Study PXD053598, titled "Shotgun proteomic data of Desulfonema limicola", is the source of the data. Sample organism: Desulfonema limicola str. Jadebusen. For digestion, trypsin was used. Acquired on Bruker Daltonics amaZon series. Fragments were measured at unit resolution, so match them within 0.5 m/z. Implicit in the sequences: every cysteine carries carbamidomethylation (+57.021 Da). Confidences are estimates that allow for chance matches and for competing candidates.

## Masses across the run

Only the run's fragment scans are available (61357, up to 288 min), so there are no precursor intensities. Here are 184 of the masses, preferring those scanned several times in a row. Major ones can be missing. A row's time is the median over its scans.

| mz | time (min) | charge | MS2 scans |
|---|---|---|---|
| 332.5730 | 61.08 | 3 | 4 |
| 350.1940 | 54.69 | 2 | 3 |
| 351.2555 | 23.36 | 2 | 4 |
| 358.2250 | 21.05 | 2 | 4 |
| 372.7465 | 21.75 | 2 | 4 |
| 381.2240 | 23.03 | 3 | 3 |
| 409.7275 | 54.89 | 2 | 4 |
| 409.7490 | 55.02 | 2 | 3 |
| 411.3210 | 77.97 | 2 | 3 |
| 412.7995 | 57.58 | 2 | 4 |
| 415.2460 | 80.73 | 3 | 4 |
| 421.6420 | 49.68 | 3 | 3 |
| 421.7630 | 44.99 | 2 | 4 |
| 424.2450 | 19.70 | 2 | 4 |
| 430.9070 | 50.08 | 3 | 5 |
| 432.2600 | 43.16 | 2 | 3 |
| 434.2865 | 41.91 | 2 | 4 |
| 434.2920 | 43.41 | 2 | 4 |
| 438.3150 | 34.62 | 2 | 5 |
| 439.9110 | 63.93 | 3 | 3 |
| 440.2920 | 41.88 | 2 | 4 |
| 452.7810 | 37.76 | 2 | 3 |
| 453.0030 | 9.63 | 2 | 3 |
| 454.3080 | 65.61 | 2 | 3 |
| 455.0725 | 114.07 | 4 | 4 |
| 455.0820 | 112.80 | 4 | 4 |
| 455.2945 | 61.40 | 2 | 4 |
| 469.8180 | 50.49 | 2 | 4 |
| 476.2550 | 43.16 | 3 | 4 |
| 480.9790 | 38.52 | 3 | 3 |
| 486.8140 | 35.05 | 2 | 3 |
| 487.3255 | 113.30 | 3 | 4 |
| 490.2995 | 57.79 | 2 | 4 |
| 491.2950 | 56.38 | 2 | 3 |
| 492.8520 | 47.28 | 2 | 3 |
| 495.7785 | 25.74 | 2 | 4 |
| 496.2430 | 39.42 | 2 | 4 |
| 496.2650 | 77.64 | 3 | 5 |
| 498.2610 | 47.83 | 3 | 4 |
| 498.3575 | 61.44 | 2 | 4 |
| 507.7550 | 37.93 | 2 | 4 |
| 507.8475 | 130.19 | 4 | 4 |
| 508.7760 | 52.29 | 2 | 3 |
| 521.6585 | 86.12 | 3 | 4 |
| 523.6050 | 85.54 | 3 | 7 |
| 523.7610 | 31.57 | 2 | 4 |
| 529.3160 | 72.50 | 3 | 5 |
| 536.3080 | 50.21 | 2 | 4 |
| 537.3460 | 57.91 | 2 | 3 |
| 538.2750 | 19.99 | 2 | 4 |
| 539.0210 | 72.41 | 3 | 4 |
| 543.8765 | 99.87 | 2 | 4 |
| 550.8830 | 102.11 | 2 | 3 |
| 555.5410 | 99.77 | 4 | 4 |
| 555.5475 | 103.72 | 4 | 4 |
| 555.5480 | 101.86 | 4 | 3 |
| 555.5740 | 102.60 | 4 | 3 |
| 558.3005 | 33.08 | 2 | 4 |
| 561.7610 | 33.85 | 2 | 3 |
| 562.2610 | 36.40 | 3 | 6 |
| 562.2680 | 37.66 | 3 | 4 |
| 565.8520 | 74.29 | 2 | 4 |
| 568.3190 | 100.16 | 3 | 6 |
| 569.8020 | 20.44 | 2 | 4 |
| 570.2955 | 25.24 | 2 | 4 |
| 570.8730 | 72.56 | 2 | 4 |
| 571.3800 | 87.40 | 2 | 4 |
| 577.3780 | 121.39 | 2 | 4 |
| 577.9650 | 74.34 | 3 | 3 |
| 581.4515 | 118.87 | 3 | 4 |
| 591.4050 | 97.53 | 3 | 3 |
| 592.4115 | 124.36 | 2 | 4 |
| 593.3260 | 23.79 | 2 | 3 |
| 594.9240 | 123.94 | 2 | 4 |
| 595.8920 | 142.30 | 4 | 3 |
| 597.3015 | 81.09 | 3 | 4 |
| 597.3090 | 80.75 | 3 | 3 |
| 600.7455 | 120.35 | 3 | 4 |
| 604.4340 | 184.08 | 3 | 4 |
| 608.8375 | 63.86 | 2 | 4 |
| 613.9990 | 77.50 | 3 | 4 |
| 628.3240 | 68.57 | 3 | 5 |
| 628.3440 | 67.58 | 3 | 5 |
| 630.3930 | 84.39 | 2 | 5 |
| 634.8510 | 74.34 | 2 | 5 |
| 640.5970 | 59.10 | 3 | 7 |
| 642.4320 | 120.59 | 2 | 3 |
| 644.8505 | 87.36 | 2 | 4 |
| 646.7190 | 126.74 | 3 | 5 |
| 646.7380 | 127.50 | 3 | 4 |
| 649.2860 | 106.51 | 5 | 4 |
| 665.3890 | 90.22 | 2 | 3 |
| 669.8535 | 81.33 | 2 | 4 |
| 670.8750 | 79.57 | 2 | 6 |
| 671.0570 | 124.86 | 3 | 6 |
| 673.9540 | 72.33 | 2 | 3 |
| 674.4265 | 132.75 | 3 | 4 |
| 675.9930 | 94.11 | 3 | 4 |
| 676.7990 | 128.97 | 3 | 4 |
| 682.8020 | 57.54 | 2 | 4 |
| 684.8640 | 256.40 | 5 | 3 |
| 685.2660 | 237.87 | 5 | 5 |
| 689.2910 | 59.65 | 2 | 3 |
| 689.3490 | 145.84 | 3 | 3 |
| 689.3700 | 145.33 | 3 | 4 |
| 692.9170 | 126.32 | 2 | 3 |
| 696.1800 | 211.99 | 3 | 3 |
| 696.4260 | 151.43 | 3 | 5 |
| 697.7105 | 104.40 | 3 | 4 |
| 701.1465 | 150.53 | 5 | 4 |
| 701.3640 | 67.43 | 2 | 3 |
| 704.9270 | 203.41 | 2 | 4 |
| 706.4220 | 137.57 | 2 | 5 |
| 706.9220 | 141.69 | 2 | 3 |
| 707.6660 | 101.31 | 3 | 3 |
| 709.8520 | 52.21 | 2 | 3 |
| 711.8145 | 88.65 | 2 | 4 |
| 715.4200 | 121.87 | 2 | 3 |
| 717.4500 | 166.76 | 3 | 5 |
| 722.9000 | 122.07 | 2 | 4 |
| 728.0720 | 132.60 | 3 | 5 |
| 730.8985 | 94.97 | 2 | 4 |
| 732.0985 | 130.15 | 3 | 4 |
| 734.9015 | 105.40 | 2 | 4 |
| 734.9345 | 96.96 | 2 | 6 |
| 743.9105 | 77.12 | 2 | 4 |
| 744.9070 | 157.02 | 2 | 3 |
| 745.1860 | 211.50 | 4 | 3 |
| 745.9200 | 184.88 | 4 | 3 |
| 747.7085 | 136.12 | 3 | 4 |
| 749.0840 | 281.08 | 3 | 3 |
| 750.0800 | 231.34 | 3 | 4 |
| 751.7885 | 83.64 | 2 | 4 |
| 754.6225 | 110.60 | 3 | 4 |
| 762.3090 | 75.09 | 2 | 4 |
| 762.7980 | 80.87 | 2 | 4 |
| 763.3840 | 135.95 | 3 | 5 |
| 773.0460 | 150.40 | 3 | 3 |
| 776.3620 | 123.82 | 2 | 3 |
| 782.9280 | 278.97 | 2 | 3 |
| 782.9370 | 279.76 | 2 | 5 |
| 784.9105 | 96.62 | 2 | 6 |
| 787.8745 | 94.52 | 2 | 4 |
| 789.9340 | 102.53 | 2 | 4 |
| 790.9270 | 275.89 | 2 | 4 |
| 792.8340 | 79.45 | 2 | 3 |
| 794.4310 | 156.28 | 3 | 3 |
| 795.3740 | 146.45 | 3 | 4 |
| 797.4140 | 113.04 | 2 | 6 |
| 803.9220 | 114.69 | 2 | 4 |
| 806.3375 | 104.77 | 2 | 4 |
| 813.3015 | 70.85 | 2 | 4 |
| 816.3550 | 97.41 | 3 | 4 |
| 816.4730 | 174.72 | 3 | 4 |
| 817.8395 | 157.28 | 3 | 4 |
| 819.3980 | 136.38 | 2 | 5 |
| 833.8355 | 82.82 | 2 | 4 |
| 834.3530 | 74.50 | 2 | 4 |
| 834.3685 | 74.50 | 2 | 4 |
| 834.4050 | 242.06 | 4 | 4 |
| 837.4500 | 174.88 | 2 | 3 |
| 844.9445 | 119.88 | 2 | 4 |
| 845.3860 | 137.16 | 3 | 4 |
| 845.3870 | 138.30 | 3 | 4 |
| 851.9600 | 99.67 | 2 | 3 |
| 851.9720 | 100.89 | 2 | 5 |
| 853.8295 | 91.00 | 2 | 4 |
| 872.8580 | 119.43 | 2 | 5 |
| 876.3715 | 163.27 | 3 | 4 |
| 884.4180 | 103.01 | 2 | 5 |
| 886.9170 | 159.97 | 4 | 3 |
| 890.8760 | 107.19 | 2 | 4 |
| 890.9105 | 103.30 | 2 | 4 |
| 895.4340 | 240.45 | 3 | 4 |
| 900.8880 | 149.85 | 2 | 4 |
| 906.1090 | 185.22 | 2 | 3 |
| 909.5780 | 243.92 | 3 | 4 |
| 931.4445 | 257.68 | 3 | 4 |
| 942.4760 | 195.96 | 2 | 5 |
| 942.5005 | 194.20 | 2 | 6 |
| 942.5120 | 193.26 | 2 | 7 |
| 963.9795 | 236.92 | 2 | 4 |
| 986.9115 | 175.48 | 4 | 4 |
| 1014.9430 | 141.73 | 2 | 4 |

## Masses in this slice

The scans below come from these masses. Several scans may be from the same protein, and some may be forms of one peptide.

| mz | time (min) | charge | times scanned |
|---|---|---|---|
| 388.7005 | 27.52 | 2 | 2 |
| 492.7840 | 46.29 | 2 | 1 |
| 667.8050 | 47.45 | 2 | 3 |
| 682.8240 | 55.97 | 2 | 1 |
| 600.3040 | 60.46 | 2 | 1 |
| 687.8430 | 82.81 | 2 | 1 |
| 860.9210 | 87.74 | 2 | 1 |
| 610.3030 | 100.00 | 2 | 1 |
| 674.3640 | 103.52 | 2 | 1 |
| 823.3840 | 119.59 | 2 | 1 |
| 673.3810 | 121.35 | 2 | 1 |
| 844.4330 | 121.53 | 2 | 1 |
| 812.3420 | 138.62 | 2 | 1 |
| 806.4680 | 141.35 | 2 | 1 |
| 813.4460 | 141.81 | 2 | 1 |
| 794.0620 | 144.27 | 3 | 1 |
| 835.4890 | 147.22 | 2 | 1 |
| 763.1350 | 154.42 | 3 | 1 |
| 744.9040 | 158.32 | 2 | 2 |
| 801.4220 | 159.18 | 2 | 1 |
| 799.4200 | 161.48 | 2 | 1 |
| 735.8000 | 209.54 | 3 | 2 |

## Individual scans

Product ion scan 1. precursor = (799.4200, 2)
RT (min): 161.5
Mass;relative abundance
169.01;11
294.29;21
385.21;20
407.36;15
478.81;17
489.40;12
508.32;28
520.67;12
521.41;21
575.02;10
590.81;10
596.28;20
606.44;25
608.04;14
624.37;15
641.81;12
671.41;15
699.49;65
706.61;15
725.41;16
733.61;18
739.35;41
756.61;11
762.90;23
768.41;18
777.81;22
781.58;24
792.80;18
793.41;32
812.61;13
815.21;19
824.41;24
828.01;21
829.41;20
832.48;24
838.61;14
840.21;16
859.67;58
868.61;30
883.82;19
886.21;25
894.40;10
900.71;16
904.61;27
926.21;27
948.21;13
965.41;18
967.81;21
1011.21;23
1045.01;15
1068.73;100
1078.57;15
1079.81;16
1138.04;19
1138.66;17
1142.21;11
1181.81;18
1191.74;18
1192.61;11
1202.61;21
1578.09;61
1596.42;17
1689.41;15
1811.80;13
What each peak is:
mz,ion
294.29,y2
407.36,y3
520.67,y4
859.67,y7
699.49,y11(2+)
624.37,b5
739.35,b6
965.41,b8
1078.57,b9
1191.74,b10
606.44,b5-H2O
596.28,a5
1192.61,b10 isotope
Top hit: LSMEYDPEILIFK (0.99)
Protein: Cohesin domain-containing protein (dnl_26290, A0A975B842)

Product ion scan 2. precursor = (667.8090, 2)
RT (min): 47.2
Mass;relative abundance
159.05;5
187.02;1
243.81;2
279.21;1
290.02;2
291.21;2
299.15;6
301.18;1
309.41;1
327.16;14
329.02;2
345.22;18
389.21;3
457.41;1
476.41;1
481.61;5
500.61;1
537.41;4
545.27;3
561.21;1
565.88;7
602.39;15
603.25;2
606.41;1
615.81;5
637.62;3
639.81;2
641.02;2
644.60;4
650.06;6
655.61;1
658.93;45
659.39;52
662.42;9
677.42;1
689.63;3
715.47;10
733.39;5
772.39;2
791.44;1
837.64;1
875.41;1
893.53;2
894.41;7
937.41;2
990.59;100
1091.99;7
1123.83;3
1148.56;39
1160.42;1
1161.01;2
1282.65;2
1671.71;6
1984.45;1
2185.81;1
What each peak is:
mz,ion
545.27,y5
602.39,y6
990.59,y10
1148.56,y12
345.22,b4
662.42,b7
733.39,b8
537.41,y11-H2O(2+)
565.88,y12-H2O(2+)
327.16,b4-H2O
715.47,b8-H2O
658.93,parent-H2O(2+)
603.25,y6 isotope
Top hit: SVGTPGYAGPASDR (0.99)
Protein: Outer membrane efflux protein domain-containing protein (dnl_49230, A0A975BBX8)

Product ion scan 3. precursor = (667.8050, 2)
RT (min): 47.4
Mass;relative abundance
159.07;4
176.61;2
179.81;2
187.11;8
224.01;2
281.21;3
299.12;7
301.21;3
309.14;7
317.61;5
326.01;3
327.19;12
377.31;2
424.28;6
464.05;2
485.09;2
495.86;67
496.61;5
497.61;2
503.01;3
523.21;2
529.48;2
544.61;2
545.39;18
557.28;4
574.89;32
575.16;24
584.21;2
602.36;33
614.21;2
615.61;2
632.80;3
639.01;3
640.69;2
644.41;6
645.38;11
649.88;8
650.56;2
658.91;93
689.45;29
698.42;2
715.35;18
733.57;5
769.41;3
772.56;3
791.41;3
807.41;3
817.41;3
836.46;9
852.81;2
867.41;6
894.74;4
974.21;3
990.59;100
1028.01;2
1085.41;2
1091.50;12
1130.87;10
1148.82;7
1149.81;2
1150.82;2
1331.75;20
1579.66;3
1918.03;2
Same precursor as scan 2 and at about the same time. Recurring here: scan 2's b8, y5, y6, y10 and y12.
What each peak is:
mz,ion
377.31,y3
545.39,y5
602.36,y6
836.46,y8
990.59,y10
495.86,y10(2+)
1091.50,y11
1148.82,y12
574.89,y12(2+)
187.11,b2
733.57,b8
327.19,b4-H2O
424.28,b5-H2O
644.41,b7-H2O
645.38,b7-NH3
715.35,b8-H2O
772.56,b9-H2O
159.07,a2
658.91,parent-H2O(2+)
1149.81,y12 isotope
Top hit: SVGTPGYAGPASDR (0.99)
Protein: Outer membrane efflux protein domain-containing protein (dnl_49230, A0A975BBX8)

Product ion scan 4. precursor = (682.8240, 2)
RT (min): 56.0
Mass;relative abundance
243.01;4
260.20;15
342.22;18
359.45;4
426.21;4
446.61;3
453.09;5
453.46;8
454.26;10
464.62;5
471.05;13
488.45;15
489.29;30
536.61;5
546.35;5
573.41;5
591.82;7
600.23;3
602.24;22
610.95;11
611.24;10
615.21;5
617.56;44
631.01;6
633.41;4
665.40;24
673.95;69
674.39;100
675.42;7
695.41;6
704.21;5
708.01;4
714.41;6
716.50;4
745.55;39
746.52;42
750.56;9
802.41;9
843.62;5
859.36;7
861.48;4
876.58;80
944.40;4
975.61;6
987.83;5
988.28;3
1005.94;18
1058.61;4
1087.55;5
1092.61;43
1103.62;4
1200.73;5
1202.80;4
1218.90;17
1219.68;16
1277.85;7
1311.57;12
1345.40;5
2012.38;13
What each peak is:
mz,ion
260.20,y2
359.45,y3
488.45,y4
617.56,y5
745.55,y6
876.58,y7
1092.61,y9
610.95,y10(2+)
1277.85,y11
489.29,b5
1218.90,b11
1202.80,y10-H2O
342.22,b4-H2O
859.36,b8-H2O
1087.55,b10-H2O
1200.73,b11-H2O
602.24,b6-H2O or y10-H2O(2+)
673.95,parent-H2O(2+)
Top hit: SGQSEMQEEVLK (0.99)
Protein: Outer membrane efflux protein domain-containing protein (dnl_49230, A0A975BBX8)

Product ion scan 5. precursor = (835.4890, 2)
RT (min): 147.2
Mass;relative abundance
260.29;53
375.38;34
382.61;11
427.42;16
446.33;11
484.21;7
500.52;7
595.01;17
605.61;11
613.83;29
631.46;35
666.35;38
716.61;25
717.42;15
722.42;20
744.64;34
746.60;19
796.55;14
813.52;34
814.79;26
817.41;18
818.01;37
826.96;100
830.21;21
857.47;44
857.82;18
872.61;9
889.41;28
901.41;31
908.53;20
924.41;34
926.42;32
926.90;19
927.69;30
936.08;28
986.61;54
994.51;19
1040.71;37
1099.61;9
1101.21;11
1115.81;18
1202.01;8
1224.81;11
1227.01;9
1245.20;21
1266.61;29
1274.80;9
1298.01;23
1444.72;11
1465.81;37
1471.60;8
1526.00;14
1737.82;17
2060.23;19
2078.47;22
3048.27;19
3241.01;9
What each peak is:
mz,ion
260.29,y2
375.38,y3
446.33,y4
631.46,y6
744.64,y7
857.47,y8
986.61,y9
1099.61,y10
722.42,y14(2+)
427.42,b4
813.52,b8
926.42,b9
1224.81,b12
500.52,y5-NH3
666.35,b7-H2O
908.53,b9-H2O
826.96,parent-H2O(2+)
Top hit: ILAESGLELINAADLK (0.99)
Protein: Succinate--CoA ligase [ADP-forming] subunit beta (sucC, A0A975GFP1)

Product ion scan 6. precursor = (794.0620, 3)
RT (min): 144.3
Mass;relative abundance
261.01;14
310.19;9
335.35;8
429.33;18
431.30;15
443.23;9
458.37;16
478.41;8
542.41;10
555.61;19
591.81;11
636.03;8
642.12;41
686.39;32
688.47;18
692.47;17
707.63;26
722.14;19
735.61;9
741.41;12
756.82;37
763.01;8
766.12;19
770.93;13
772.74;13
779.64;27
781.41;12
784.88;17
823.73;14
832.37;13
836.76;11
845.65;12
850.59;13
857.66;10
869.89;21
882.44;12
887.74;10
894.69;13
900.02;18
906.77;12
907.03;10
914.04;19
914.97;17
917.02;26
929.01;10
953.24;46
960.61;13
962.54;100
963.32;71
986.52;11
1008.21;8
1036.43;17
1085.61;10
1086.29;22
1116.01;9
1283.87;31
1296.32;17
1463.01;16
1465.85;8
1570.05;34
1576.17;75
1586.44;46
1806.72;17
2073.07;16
What each peak is:
mz,ion
591.81,y9(2+)
914.04,y15(2+)
962.54,y16(2+)
642.12,y16(3+)
1085.61,y18(2+)
756.82,y19(3+)
310.19,b3
542.41,b10(2+)
722.14,b13(2+)
779.64,b14(2+)
836.76,b15(2+)
429.33,a4
1036.43,y8-NH3 or y17(2+)
Top hit: IPVFPPPTPHDEDDDIVYWK (0.95)
Protein: PilC beta-propeller domain-containing protein (dnl_55950, A0A975BDJ5)

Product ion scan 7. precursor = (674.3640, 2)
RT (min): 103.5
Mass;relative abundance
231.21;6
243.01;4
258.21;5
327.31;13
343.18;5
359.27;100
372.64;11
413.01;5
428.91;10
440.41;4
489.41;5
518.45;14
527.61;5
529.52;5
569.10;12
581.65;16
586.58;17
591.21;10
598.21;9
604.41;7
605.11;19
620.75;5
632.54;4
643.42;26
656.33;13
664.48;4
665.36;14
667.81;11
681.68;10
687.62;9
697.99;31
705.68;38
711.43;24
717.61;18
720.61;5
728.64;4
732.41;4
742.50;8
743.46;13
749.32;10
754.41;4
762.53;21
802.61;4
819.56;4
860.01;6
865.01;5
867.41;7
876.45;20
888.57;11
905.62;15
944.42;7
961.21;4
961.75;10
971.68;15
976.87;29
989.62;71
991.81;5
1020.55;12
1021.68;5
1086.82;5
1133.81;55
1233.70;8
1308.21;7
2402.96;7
What each peak is:
mz,ion
359.27,y3
529.52,y5
586.58,y6
643.42,y7
742.50,y8
1020.55,y10
1133.81,y11
705.68,b6
762.53,b7
819.56,b8
876.45,b9
989.62,b10
1086.82,b11
687.62,b6-H2O
971.68,b10-H2O
961.75,a10
665.36,parent-H2O(2+)
1021.68,y10 isotope
Top hit: TLIYDVGGGIPDK (0.98)
Protein: NADH-quinone oxidoreductase, subunit F (nuoF, A0A975GFT3)

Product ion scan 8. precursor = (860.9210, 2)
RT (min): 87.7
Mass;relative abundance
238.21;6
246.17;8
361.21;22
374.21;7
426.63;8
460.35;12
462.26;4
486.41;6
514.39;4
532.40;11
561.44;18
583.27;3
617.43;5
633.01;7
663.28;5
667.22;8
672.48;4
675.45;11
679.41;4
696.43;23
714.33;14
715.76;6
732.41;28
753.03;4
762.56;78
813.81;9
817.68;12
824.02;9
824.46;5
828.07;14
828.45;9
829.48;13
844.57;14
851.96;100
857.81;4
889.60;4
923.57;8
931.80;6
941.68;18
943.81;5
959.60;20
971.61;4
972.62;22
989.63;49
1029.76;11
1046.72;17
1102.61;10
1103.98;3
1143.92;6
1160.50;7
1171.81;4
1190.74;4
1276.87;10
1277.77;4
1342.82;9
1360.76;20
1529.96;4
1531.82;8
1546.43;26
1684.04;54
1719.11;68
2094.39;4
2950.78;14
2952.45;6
What each peak is:
mz,ion
246.17,y2
361.21,y3
460.35,y4
561.44,y5
675.45,y6
762.56,y7
989.63,y9
1102.61,y10
1276.87,y12
753.03,y14(2+)
817.68,y15(2+)
532.40,b5
732.41,b7
959.60,b9
1046.72,b10
1160.50,b11
1360.76,b13
844.57,y8-NH3
971.61,y9-H2O
972.62,y9-NH3
486.41,y9-H2O(2+)
1171.81,y11-H2O
514.39,b5-H2O
714.33,b7-H2O
941.68,b9-H2O
1342.82,b13-H2O
1529.96,b15-NH3
851.96,parent-H2O(2+)
1277.77,y12 isotope
Top hit: SEDLSSIQVSNTVDAR (0.99)
Protein: Sulfurtransferase TusA-like domain-containing protein (dnl_49540, A0A975BC05)

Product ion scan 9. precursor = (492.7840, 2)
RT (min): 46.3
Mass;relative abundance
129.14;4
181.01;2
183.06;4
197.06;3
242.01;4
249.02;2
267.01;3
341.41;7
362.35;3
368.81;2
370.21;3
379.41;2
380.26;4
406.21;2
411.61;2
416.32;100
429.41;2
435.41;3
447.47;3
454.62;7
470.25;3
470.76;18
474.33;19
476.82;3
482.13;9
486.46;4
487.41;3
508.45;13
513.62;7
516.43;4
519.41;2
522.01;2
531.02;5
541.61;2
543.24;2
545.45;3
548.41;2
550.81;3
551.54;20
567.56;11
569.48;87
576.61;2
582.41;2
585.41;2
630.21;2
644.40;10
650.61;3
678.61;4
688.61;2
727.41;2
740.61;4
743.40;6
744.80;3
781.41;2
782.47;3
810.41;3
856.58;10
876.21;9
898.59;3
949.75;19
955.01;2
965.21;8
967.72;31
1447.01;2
What each peak is:
mz,ion
416.32,y4
644.40,y6
743.40,y7
856.58,y8
341.41,b3
569.48,b5
810.41,b8
551.54,b5-H2O
782.47,a8
Top hit: KLVLDPGSR (0.99)
Protein: Acetyl-CoA decarbonylase/synthase complex, subunit gamma (cdhE, A0A975B8R6)

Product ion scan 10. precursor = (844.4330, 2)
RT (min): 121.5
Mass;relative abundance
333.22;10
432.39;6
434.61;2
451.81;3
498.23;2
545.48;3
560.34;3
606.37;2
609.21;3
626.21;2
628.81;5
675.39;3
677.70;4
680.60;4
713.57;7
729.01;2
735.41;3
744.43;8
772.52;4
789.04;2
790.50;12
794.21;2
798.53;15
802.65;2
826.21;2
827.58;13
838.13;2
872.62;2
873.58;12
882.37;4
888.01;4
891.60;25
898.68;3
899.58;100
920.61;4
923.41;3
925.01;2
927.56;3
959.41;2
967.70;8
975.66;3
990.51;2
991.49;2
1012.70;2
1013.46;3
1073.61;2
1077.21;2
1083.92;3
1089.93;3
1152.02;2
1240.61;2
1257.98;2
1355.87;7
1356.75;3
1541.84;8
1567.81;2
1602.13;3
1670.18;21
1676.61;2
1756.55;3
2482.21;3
What each peak is:
mz,ion
333.22,y2
432.39,y3
545.48,y4
713.57,y6
827.58,y7
898.68,y8
680.60,y12(2+)
744.43,y13(2+)
675.39,b6
790.50,b7
975.66,b9
1355.87,b13
1541.84,b14
772.52,b7-H2O
1356.75,b13 isotope
Top hit: ISQAFQDANPALVWK (0.99)
Protein: ZU5 domain-containing protein (dnl_38940, A0A975B9S7)

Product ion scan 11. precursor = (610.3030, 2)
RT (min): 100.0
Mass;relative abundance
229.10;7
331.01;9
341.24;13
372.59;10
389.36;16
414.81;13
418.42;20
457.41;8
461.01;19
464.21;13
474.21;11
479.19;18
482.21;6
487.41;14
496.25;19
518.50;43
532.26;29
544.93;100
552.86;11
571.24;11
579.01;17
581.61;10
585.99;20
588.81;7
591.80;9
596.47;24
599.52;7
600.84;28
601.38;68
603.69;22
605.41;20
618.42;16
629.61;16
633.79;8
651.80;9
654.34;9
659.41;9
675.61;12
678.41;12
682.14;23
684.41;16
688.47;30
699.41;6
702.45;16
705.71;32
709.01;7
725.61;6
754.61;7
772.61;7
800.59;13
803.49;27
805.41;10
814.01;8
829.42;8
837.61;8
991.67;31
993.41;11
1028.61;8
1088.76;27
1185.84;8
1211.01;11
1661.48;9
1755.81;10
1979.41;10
What each peak is:
mz,ion
389.36,y3
518.50,y4
688.47,y6
803.49,y7
991.67,y9
1088.76,y10
544.93,y10(2+)
229.10,b2
532.26,b5
702.45,b7
487.41,y9-H2O(2+)
571.24,b6-H2O
684.41,b7-H2O
601.38,parent-H2O(2+)
Top hit: MPGMDGIETLR (0.95)
Protein: Two component system response regulator/histidine kinase (dnl_54170, A0A975GJ33)

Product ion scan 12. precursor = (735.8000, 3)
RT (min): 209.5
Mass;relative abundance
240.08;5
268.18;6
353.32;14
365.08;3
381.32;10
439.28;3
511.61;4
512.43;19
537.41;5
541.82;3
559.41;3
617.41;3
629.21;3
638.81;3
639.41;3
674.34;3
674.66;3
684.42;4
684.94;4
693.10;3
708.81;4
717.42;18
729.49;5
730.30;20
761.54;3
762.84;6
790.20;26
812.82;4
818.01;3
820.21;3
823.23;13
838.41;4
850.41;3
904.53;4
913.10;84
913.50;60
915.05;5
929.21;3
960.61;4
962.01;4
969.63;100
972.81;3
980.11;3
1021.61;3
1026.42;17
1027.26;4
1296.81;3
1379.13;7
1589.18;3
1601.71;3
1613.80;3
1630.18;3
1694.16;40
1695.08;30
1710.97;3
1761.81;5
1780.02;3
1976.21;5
What each peak is: nothing assigned
Top hit: unassigned

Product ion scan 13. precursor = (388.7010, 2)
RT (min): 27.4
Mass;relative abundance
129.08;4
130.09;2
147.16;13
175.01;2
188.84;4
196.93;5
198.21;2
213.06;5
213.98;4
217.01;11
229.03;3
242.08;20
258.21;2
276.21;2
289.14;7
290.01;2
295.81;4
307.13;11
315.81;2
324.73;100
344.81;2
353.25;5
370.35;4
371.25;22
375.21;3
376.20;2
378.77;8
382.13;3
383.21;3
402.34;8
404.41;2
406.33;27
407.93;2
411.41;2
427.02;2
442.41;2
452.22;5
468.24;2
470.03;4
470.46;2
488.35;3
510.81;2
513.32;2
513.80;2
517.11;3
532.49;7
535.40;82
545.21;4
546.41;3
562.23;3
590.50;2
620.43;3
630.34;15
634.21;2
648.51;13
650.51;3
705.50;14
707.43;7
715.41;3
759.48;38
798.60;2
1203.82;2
What each peak is:
mz,ion
147.16,y1
307.13,y2
406.33,y3
535.40,y4
648.51,y5
324.73,y5(2+)
705.50,y6
242.08,b3
371.25,b4
470.46,b5
630.34,b6
289.14,y2-H2O
452.22,b5-H2O
Top hit: AGIEVCK (0.90)
Protein: Acetyl-CoA decarbonylase/synthase complex, subunit gamma (cdhE, A0A975B8R6)

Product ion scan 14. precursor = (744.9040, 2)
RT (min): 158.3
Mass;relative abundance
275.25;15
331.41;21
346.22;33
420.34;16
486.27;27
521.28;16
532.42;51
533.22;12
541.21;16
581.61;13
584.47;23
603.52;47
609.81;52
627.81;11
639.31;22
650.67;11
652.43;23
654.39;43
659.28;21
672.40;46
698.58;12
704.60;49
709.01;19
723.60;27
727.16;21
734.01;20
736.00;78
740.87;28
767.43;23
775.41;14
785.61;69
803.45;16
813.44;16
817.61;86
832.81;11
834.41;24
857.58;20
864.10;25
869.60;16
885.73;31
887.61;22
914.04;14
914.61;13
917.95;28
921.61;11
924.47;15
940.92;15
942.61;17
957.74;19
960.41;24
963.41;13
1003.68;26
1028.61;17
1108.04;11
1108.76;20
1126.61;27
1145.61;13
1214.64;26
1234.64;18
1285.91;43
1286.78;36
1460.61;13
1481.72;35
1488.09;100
What each peak is:
mz,ion
275.25,y3
346.22,y4
532.42,y5
603.52,y6
704.60,y7
817.61,y8
1003.68,y10
486.27,b5
672.40,b7
785.61,b8
957.74,b10
1214.64,b12
1285.91,b13
654.39,b7-H2O
767.43,b8-H2O
736.00,parent-H2O(2+)
1286.78,b13 isotope
Top hit: DAEGLSVLTAWAAGK (0.99)
Protein: Acetyl-CoA decarbonylase/synthase complex, subunit gamma (cdhE, A0A975B8R6)

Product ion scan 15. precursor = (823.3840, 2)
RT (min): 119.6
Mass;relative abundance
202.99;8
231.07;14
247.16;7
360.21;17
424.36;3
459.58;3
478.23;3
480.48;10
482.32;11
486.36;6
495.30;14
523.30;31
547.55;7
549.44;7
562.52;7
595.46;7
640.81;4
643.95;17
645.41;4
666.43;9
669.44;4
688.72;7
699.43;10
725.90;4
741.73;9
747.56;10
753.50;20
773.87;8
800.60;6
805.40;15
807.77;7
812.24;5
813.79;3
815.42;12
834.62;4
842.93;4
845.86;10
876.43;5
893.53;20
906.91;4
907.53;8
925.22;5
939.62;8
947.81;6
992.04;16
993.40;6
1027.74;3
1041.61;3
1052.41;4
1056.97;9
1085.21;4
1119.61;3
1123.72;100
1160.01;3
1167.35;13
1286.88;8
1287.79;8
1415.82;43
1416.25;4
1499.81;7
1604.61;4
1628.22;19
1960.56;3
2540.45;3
What each peak is:
mz,ion
480.48,y4
595.46,y5
666.43,y6
753.50,y7
939.62,y8
1123.72,y10
562.52,y10(2+)
1286.88,y11
643.95,y11(2+)
1415.82,y12
773.87,y13(2+)
231.07,b2
360.21,b3
523.30,b4
893.53,b7
1499.81,b13
699.43,y12-H2O(2+)
876.43,b7-NH3
202.99,a2
495.30,a4
Top hit: VMEYPSWSADYGIK (0.99)
Protein: DUF4198 (dnl_49110, A0A975BBC6)

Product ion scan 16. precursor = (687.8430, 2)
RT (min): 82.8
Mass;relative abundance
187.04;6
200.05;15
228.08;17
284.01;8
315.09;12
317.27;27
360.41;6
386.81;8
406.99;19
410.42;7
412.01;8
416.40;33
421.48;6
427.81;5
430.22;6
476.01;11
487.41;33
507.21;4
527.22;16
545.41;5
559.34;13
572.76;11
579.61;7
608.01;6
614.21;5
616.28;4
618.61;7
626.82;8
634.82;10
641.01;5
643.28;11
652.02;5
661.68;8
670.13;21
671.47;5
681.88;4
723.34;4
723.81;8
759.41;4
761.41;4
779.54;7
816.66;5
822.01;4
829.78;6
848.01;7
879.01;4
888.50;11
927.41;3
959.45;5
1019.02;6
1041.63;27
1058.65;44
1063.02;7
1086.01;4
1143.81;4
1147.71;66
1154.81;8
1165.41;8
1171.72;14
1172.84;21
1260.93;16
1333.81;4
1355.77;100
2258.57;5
What each peak is:
mz,ion
317.27,y3
416.40,y4
487.41,y5
616.28,y6
816.66,y8
1147.71,y11
1260.93,y12
228.08,b2
315.09,b3
430.22,b4
559.34,b5
759.41,b7
888.50,b8
959.45,b9
1058.65,b10
1171.72,b11
927.41,y9-H2O
671.47,b6-NH3
1041.63,b10-NH3
1154.81,b11-NH3
200.05,a2
Top hit: NLSDEEAEAVIGK (0.99)
Protein: Catalase (katA, A0A975BAE3)

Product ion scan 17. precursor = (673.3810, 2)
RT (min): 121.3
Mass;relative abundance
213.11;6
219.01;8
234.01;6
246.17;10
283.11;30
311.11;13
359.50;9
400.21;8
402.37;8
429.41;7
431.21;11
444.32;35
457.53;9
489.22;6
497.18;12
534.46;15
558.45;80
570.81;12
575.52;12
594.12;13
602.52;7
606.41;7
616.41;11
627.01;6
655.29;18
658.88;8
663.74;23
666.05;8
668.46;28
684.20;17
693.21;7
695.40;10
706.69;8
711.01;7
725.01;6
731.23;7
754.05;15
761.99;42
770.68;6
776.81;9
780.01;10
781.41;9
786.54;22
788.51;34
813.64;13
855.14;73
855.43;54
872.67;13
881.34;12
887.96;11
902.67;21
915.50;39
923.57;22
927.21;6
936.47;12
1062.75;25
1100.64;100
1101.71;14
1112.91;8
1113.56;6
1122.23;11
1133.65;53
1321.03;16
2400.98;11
What each peak is:
mz,ion
444.32,y4
558.45,y5
786.54,y7
915.50,y8
1062.75,y9
1133.65,y10
213.11,b2
431.21,b4
788.51,b7
902.67,b8
770.68,b7-H2O
Top hit: VLAFEDINPISK (0.99)
Protein: Histidine triad (HIT) family protein (dnl_19800, A0A975B6K0)

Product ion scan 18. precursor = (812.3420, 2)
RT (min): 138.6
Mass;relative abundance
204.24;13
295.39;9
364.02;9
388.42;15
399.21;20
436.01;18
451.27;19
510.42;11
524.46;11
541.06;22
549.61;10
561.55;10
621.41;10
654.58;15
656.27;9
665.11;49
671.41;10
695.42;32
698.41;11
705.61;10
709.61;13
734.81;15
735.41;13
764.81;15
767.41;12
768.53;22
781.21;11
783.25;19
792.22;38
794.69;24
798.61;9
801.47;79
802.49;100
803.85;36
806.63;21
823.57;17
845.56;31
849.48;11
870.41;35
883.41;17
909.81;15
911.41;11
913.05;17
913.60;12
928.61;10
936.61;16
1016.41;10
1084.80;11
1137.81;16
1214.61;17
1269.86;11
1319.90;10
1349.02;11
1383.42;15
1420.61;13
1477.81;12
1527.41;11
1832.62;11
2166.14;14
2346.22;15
What each peak is:
mz,ion
204.24,y2
364.02,y3
451.27,y4
695.42,y6
823.57,y7
936.61,y8
665.11,y11(2+)
295.39,b2
801.47,b6
1420.61,b11
1477.81,b12
911.41,b7-H2O
Top hit: FFMDFIQDESCGK (0.99)
Protein: NADH-quinone oxidoreductase, subunit F (nuoF, A0A975GFT3)

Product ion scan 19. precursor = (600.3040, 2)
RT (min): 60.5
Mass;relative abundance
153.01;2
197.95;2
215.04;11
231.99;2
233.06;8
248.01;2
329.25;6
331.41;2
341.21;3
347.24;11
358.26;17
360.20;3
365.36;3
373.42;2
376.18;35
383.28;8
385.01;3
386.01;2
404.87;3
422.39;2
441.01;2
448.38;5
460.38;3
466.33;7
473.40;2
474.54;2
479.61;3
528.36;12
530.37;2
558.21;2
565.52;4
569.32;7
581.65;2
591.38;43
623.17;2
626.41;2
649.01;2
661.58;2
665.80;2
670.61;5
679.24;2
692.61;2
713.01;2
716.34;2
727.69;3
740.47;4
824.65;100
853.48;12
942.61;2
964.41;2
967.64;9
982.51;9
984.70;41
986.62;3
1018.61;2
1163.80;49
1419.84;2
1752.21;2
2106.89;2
What each peak is:
mz,ion
347.24,y3
460.38,y4
670.61,y6
727.69,y7
824.65,y8
984.70,y9
528.36,y10(2+)
376.18,b4
530.37,b6
740.47,b8
853.48,b9
982.51,b10
329.25,y3-H2O
967.64,y9-NH3
358.26,b4-H2O
591.38,parent-H2O(2+)
Top hit: GSACPGPLLEAK (0.99)
Protein: Sulfurtransferase TusA-like domain-containing protein (dnl_49540, A0A975BC05)

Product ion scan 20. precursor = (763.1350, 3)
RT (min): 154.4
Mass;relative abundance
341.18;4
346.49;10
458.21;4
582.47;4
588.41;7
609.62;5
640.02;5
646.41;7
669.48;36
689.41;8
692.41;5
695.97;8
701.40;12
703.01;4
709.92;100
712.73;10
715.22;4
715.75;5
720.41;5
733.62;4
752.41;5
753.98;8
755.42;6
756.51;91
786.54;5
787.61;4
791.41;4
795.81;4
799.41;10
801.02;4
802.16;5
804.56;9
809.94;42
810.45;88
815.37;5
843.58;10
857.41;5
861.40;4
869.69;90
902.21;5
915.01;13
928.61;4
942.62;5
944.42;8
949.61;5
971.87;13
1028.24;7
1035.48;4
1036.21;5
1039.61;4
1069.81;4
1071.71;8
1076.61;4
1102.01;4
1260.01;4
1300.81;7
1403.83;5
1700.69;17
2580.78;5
What each peak is: nothing assigned
Top hit: no confident match

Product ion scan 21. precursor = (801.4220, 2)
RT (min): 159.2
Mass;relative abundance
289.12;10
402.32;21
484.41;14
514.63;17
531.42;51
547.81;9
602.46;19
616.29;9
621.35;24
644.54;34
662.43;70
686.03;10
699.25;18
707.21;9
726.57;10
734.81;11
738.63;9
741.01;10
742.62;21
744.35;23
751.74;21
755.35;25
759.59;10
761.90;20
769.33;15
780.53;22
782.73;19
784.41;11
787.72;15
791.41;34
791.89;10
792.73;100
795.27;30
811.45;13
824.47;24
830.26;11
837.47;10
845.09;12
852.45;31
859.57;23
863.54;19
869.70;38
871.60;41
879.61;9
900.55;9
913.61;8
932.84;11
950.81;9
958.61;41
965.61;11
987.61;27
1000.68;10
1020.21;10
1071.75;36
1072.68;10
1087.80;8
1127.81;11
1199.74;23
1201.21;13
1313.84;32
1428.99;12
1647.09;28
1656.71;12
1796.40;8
What each peak is:
mz,ion
402.32,y3
531.42,y4
644.54,y5
871.60,y8
1000.68,y9
662.43,y12(2+)
602.46,b5
859.57,b8
958.61,b9
1071.75,b10
1313.84,b12
726.57,y6-NH3
792.73,parent-H2O(2+)
1072.68,b10 isotope
Top hit: DYPLIEAGVLELNR (0.99)
Protein: Catalase (katA, A0A975BAE3)

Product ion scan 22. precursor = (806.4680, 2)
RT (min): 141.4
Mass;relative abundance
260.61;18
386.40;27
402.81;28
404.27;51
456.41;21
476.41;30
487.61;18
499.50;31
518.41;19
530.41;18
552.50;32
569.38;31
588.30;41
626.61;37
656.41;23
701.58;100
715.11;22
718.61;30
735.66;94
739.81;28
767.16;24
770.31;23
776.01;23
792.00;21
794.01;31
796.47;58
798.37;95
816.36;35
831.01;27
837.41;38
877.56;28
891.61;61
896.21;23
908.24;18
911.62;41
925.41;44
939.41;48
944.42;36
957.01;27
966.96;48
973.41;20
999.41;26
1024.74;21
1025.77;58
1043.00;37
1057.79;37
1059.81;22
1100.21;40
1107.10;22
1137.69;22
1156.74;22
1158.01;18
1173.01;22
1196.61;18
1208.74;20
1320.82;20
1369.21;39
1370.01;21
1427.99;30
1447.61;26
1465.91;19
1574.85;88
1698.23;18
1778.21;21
What each peak is:
mz,ion
404.27,y3
588.30,y5
701.58,y6
816.36,y7
1043.00,y9
1427.99,y12
796.47,b7
911.62,b8
1024.74,b9
1137.69,b10
569.38,b10(2+)
1208.74,b11
1465.91,b13
386.40,y3-H2O
552.50,b5-H2O
456.41,b8(2+) or y8-H2O(2+)
798.37,parent-NH3(2+)
Top hit: ALKQELLDILACPK (0.99)
Protein: UPF0434 protein dnl_32860 (dnl_32860, A0A975GH79)

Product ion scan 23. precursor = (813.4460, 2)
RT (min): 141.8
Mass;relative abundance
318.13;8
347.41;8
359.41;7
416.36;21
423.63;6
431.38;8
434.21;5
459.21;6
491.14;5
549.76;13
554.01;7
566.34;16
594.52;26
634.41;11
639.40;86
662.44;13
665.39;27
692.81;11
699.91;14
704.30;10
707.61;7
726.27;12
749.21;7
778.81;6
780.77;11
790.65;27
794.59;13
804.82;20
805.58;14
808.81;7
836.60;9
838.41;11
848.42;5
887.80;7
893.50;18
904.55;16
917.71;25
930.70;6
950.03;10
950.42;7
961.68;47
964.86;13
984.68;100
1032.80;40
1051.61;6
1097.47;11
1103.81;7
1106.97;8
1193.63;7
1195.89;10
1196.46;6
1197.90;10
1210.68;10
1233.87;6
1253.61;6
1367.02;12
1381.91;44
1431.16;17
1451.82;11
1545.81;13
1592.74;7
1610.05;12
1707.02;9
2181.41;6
What each peak is:
mz,ion
359.41,y3
416.36,y4
790.65,y7
904.55,y8
961.68,y9
1032.80,y10
1195.89,y11
318.13,b3
431.38,b4
594.52,b5
665.39,b6
836.60,b8
1210.68,b11
887.80,y8-NH3
704.30,b7-H2O
917.71,b9-H2O
1193.63,b11-NH3
566.34,a5
1451.82,a14
804.82,parent-H2O(2+)
Top hit: PYGLYAGNVFQGIVK (0.99)
Protein: DUF4198 (dnl_49110, A0A975BBC6)

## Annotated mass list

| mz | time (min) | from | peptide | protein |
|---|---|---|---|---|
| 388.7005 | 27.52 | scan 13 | AGIEVCK | cdhE |
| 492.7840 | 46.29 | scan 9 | KLVLDPGSR | cdhE |
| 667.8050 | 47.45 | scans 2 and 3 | SVGTPGYAGPASDR | Outer membrane efflux protein domain-containing protein (A0A975BBX8) |
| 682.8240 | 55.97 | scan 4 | SGQSEMQEEVLK | Outer membrane efflux protein domain-containing protein (A0A975BBX8) |
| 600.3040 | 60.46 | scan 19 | GSACPGPLLEAK | Sulfurtransferase TusA-like domain-containing protein (A0A975BC05) |
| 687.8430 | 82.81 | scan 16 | NLSDEEAEAVIGK | katA |
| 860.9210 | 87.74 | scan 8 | SEDLSSIQVSNTVDAR | Sulfurtransferase TusA-like domain-containing protein (A0A975BC05) |
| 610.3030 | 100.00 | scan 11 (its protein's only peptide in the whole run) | MPGMDGIETLR | Two component system response regulator/histidine kinase (A0A975GJ33) (rests on one peptide) |
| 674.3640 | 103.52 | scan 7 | TLIYDVGGGIPDK | nuoF |
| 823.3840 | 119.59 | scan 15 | VMEYPSWSADYGIK | DUF4198 (A0A975BBC6) |
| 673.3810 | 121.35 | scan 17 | VLAFEDINPISK | Histidine triad (HIT) family protein (A0A975B6K0) |
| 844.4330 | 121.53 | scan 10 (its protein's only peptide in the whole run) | ISQAFQDANPALVWK | ZU5 domain-containing protein (A0A975B9S7) (rests on one peptide) |
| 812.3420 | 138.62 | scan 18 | FFMDFIQDESCGK | nuoF |
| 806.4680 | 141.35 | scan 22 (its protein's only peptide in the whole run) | ALKQELLDILACPK | UPF0434 protein dnl_32860 (A0A975GH79) (rests on one peptide) |
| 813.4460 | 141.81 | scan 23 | PYGLYAGNVFQGIVK | DUF4198 (A0A975BBC6) |
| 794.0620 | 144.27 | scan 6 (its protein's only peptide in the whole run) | IPVFPPPTPHDEDDDIVYWK | PilC beta-propeller domain-containing protein (A0A975BDJ5) (rests on one peptide) |
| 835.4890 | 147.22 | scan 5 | ILAESGLELINAADLK | sucC |
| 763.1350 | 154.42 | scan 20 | unknown | - |
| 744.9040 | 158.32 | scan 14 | DAEGLSVLTAWAAGK | cdhE |
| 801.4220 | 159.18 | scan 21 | DYPLIEAGVLELNR | katA |
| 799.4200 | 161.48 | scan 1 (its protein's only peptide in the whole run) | LSMEYDPEILIFK | Cohesin domain-containing protein (A0A975B842) (rests on one peptide) |
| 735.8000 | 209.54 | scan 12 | unknown | - |

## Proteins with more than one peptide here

- Scans 2, 3 and 4: 2 peptides of Outer membrane efflux protein domain-containing protein (dnl_49230, A0A975BBX8). These scans cover residues 170-181 and 583-596 of its 678 residues.
- Scans 7 and 18: 2 peptides of NADH-quinone oxidoreductase, subunit F (nuoF, A0A975GFT3). These scans cover residues 376-388 and 445-457 of its 595 residues.
- Scans 8 and 19: 2 peptides of Sulfurtransferase TusA-like domain-containing protein (dnl_49540, A0A975BC05). These scans cover residues 2-29 of its 83 residues.
- Scans 9, 13 and 14: 3 peptides of Acetyl-CoA decarbonylase/synthase complex, subunit gamma (cdhE, A0A975B8R6). These scans cover residues 170-176, 228-236 and 369-383 of its 447 residues.
- Scans 15 and 23: 2 peptides of DUF4198 (dnl_49110, A0A975BBC6). These scans cover residues 86-99 and 155-169 of its 258 residues.
- Scans 16 and 21: 2 peptides of Catalase (katA, A0A975BAE3). These scans cover residues 224-236 and 287-300 of its 483 residues.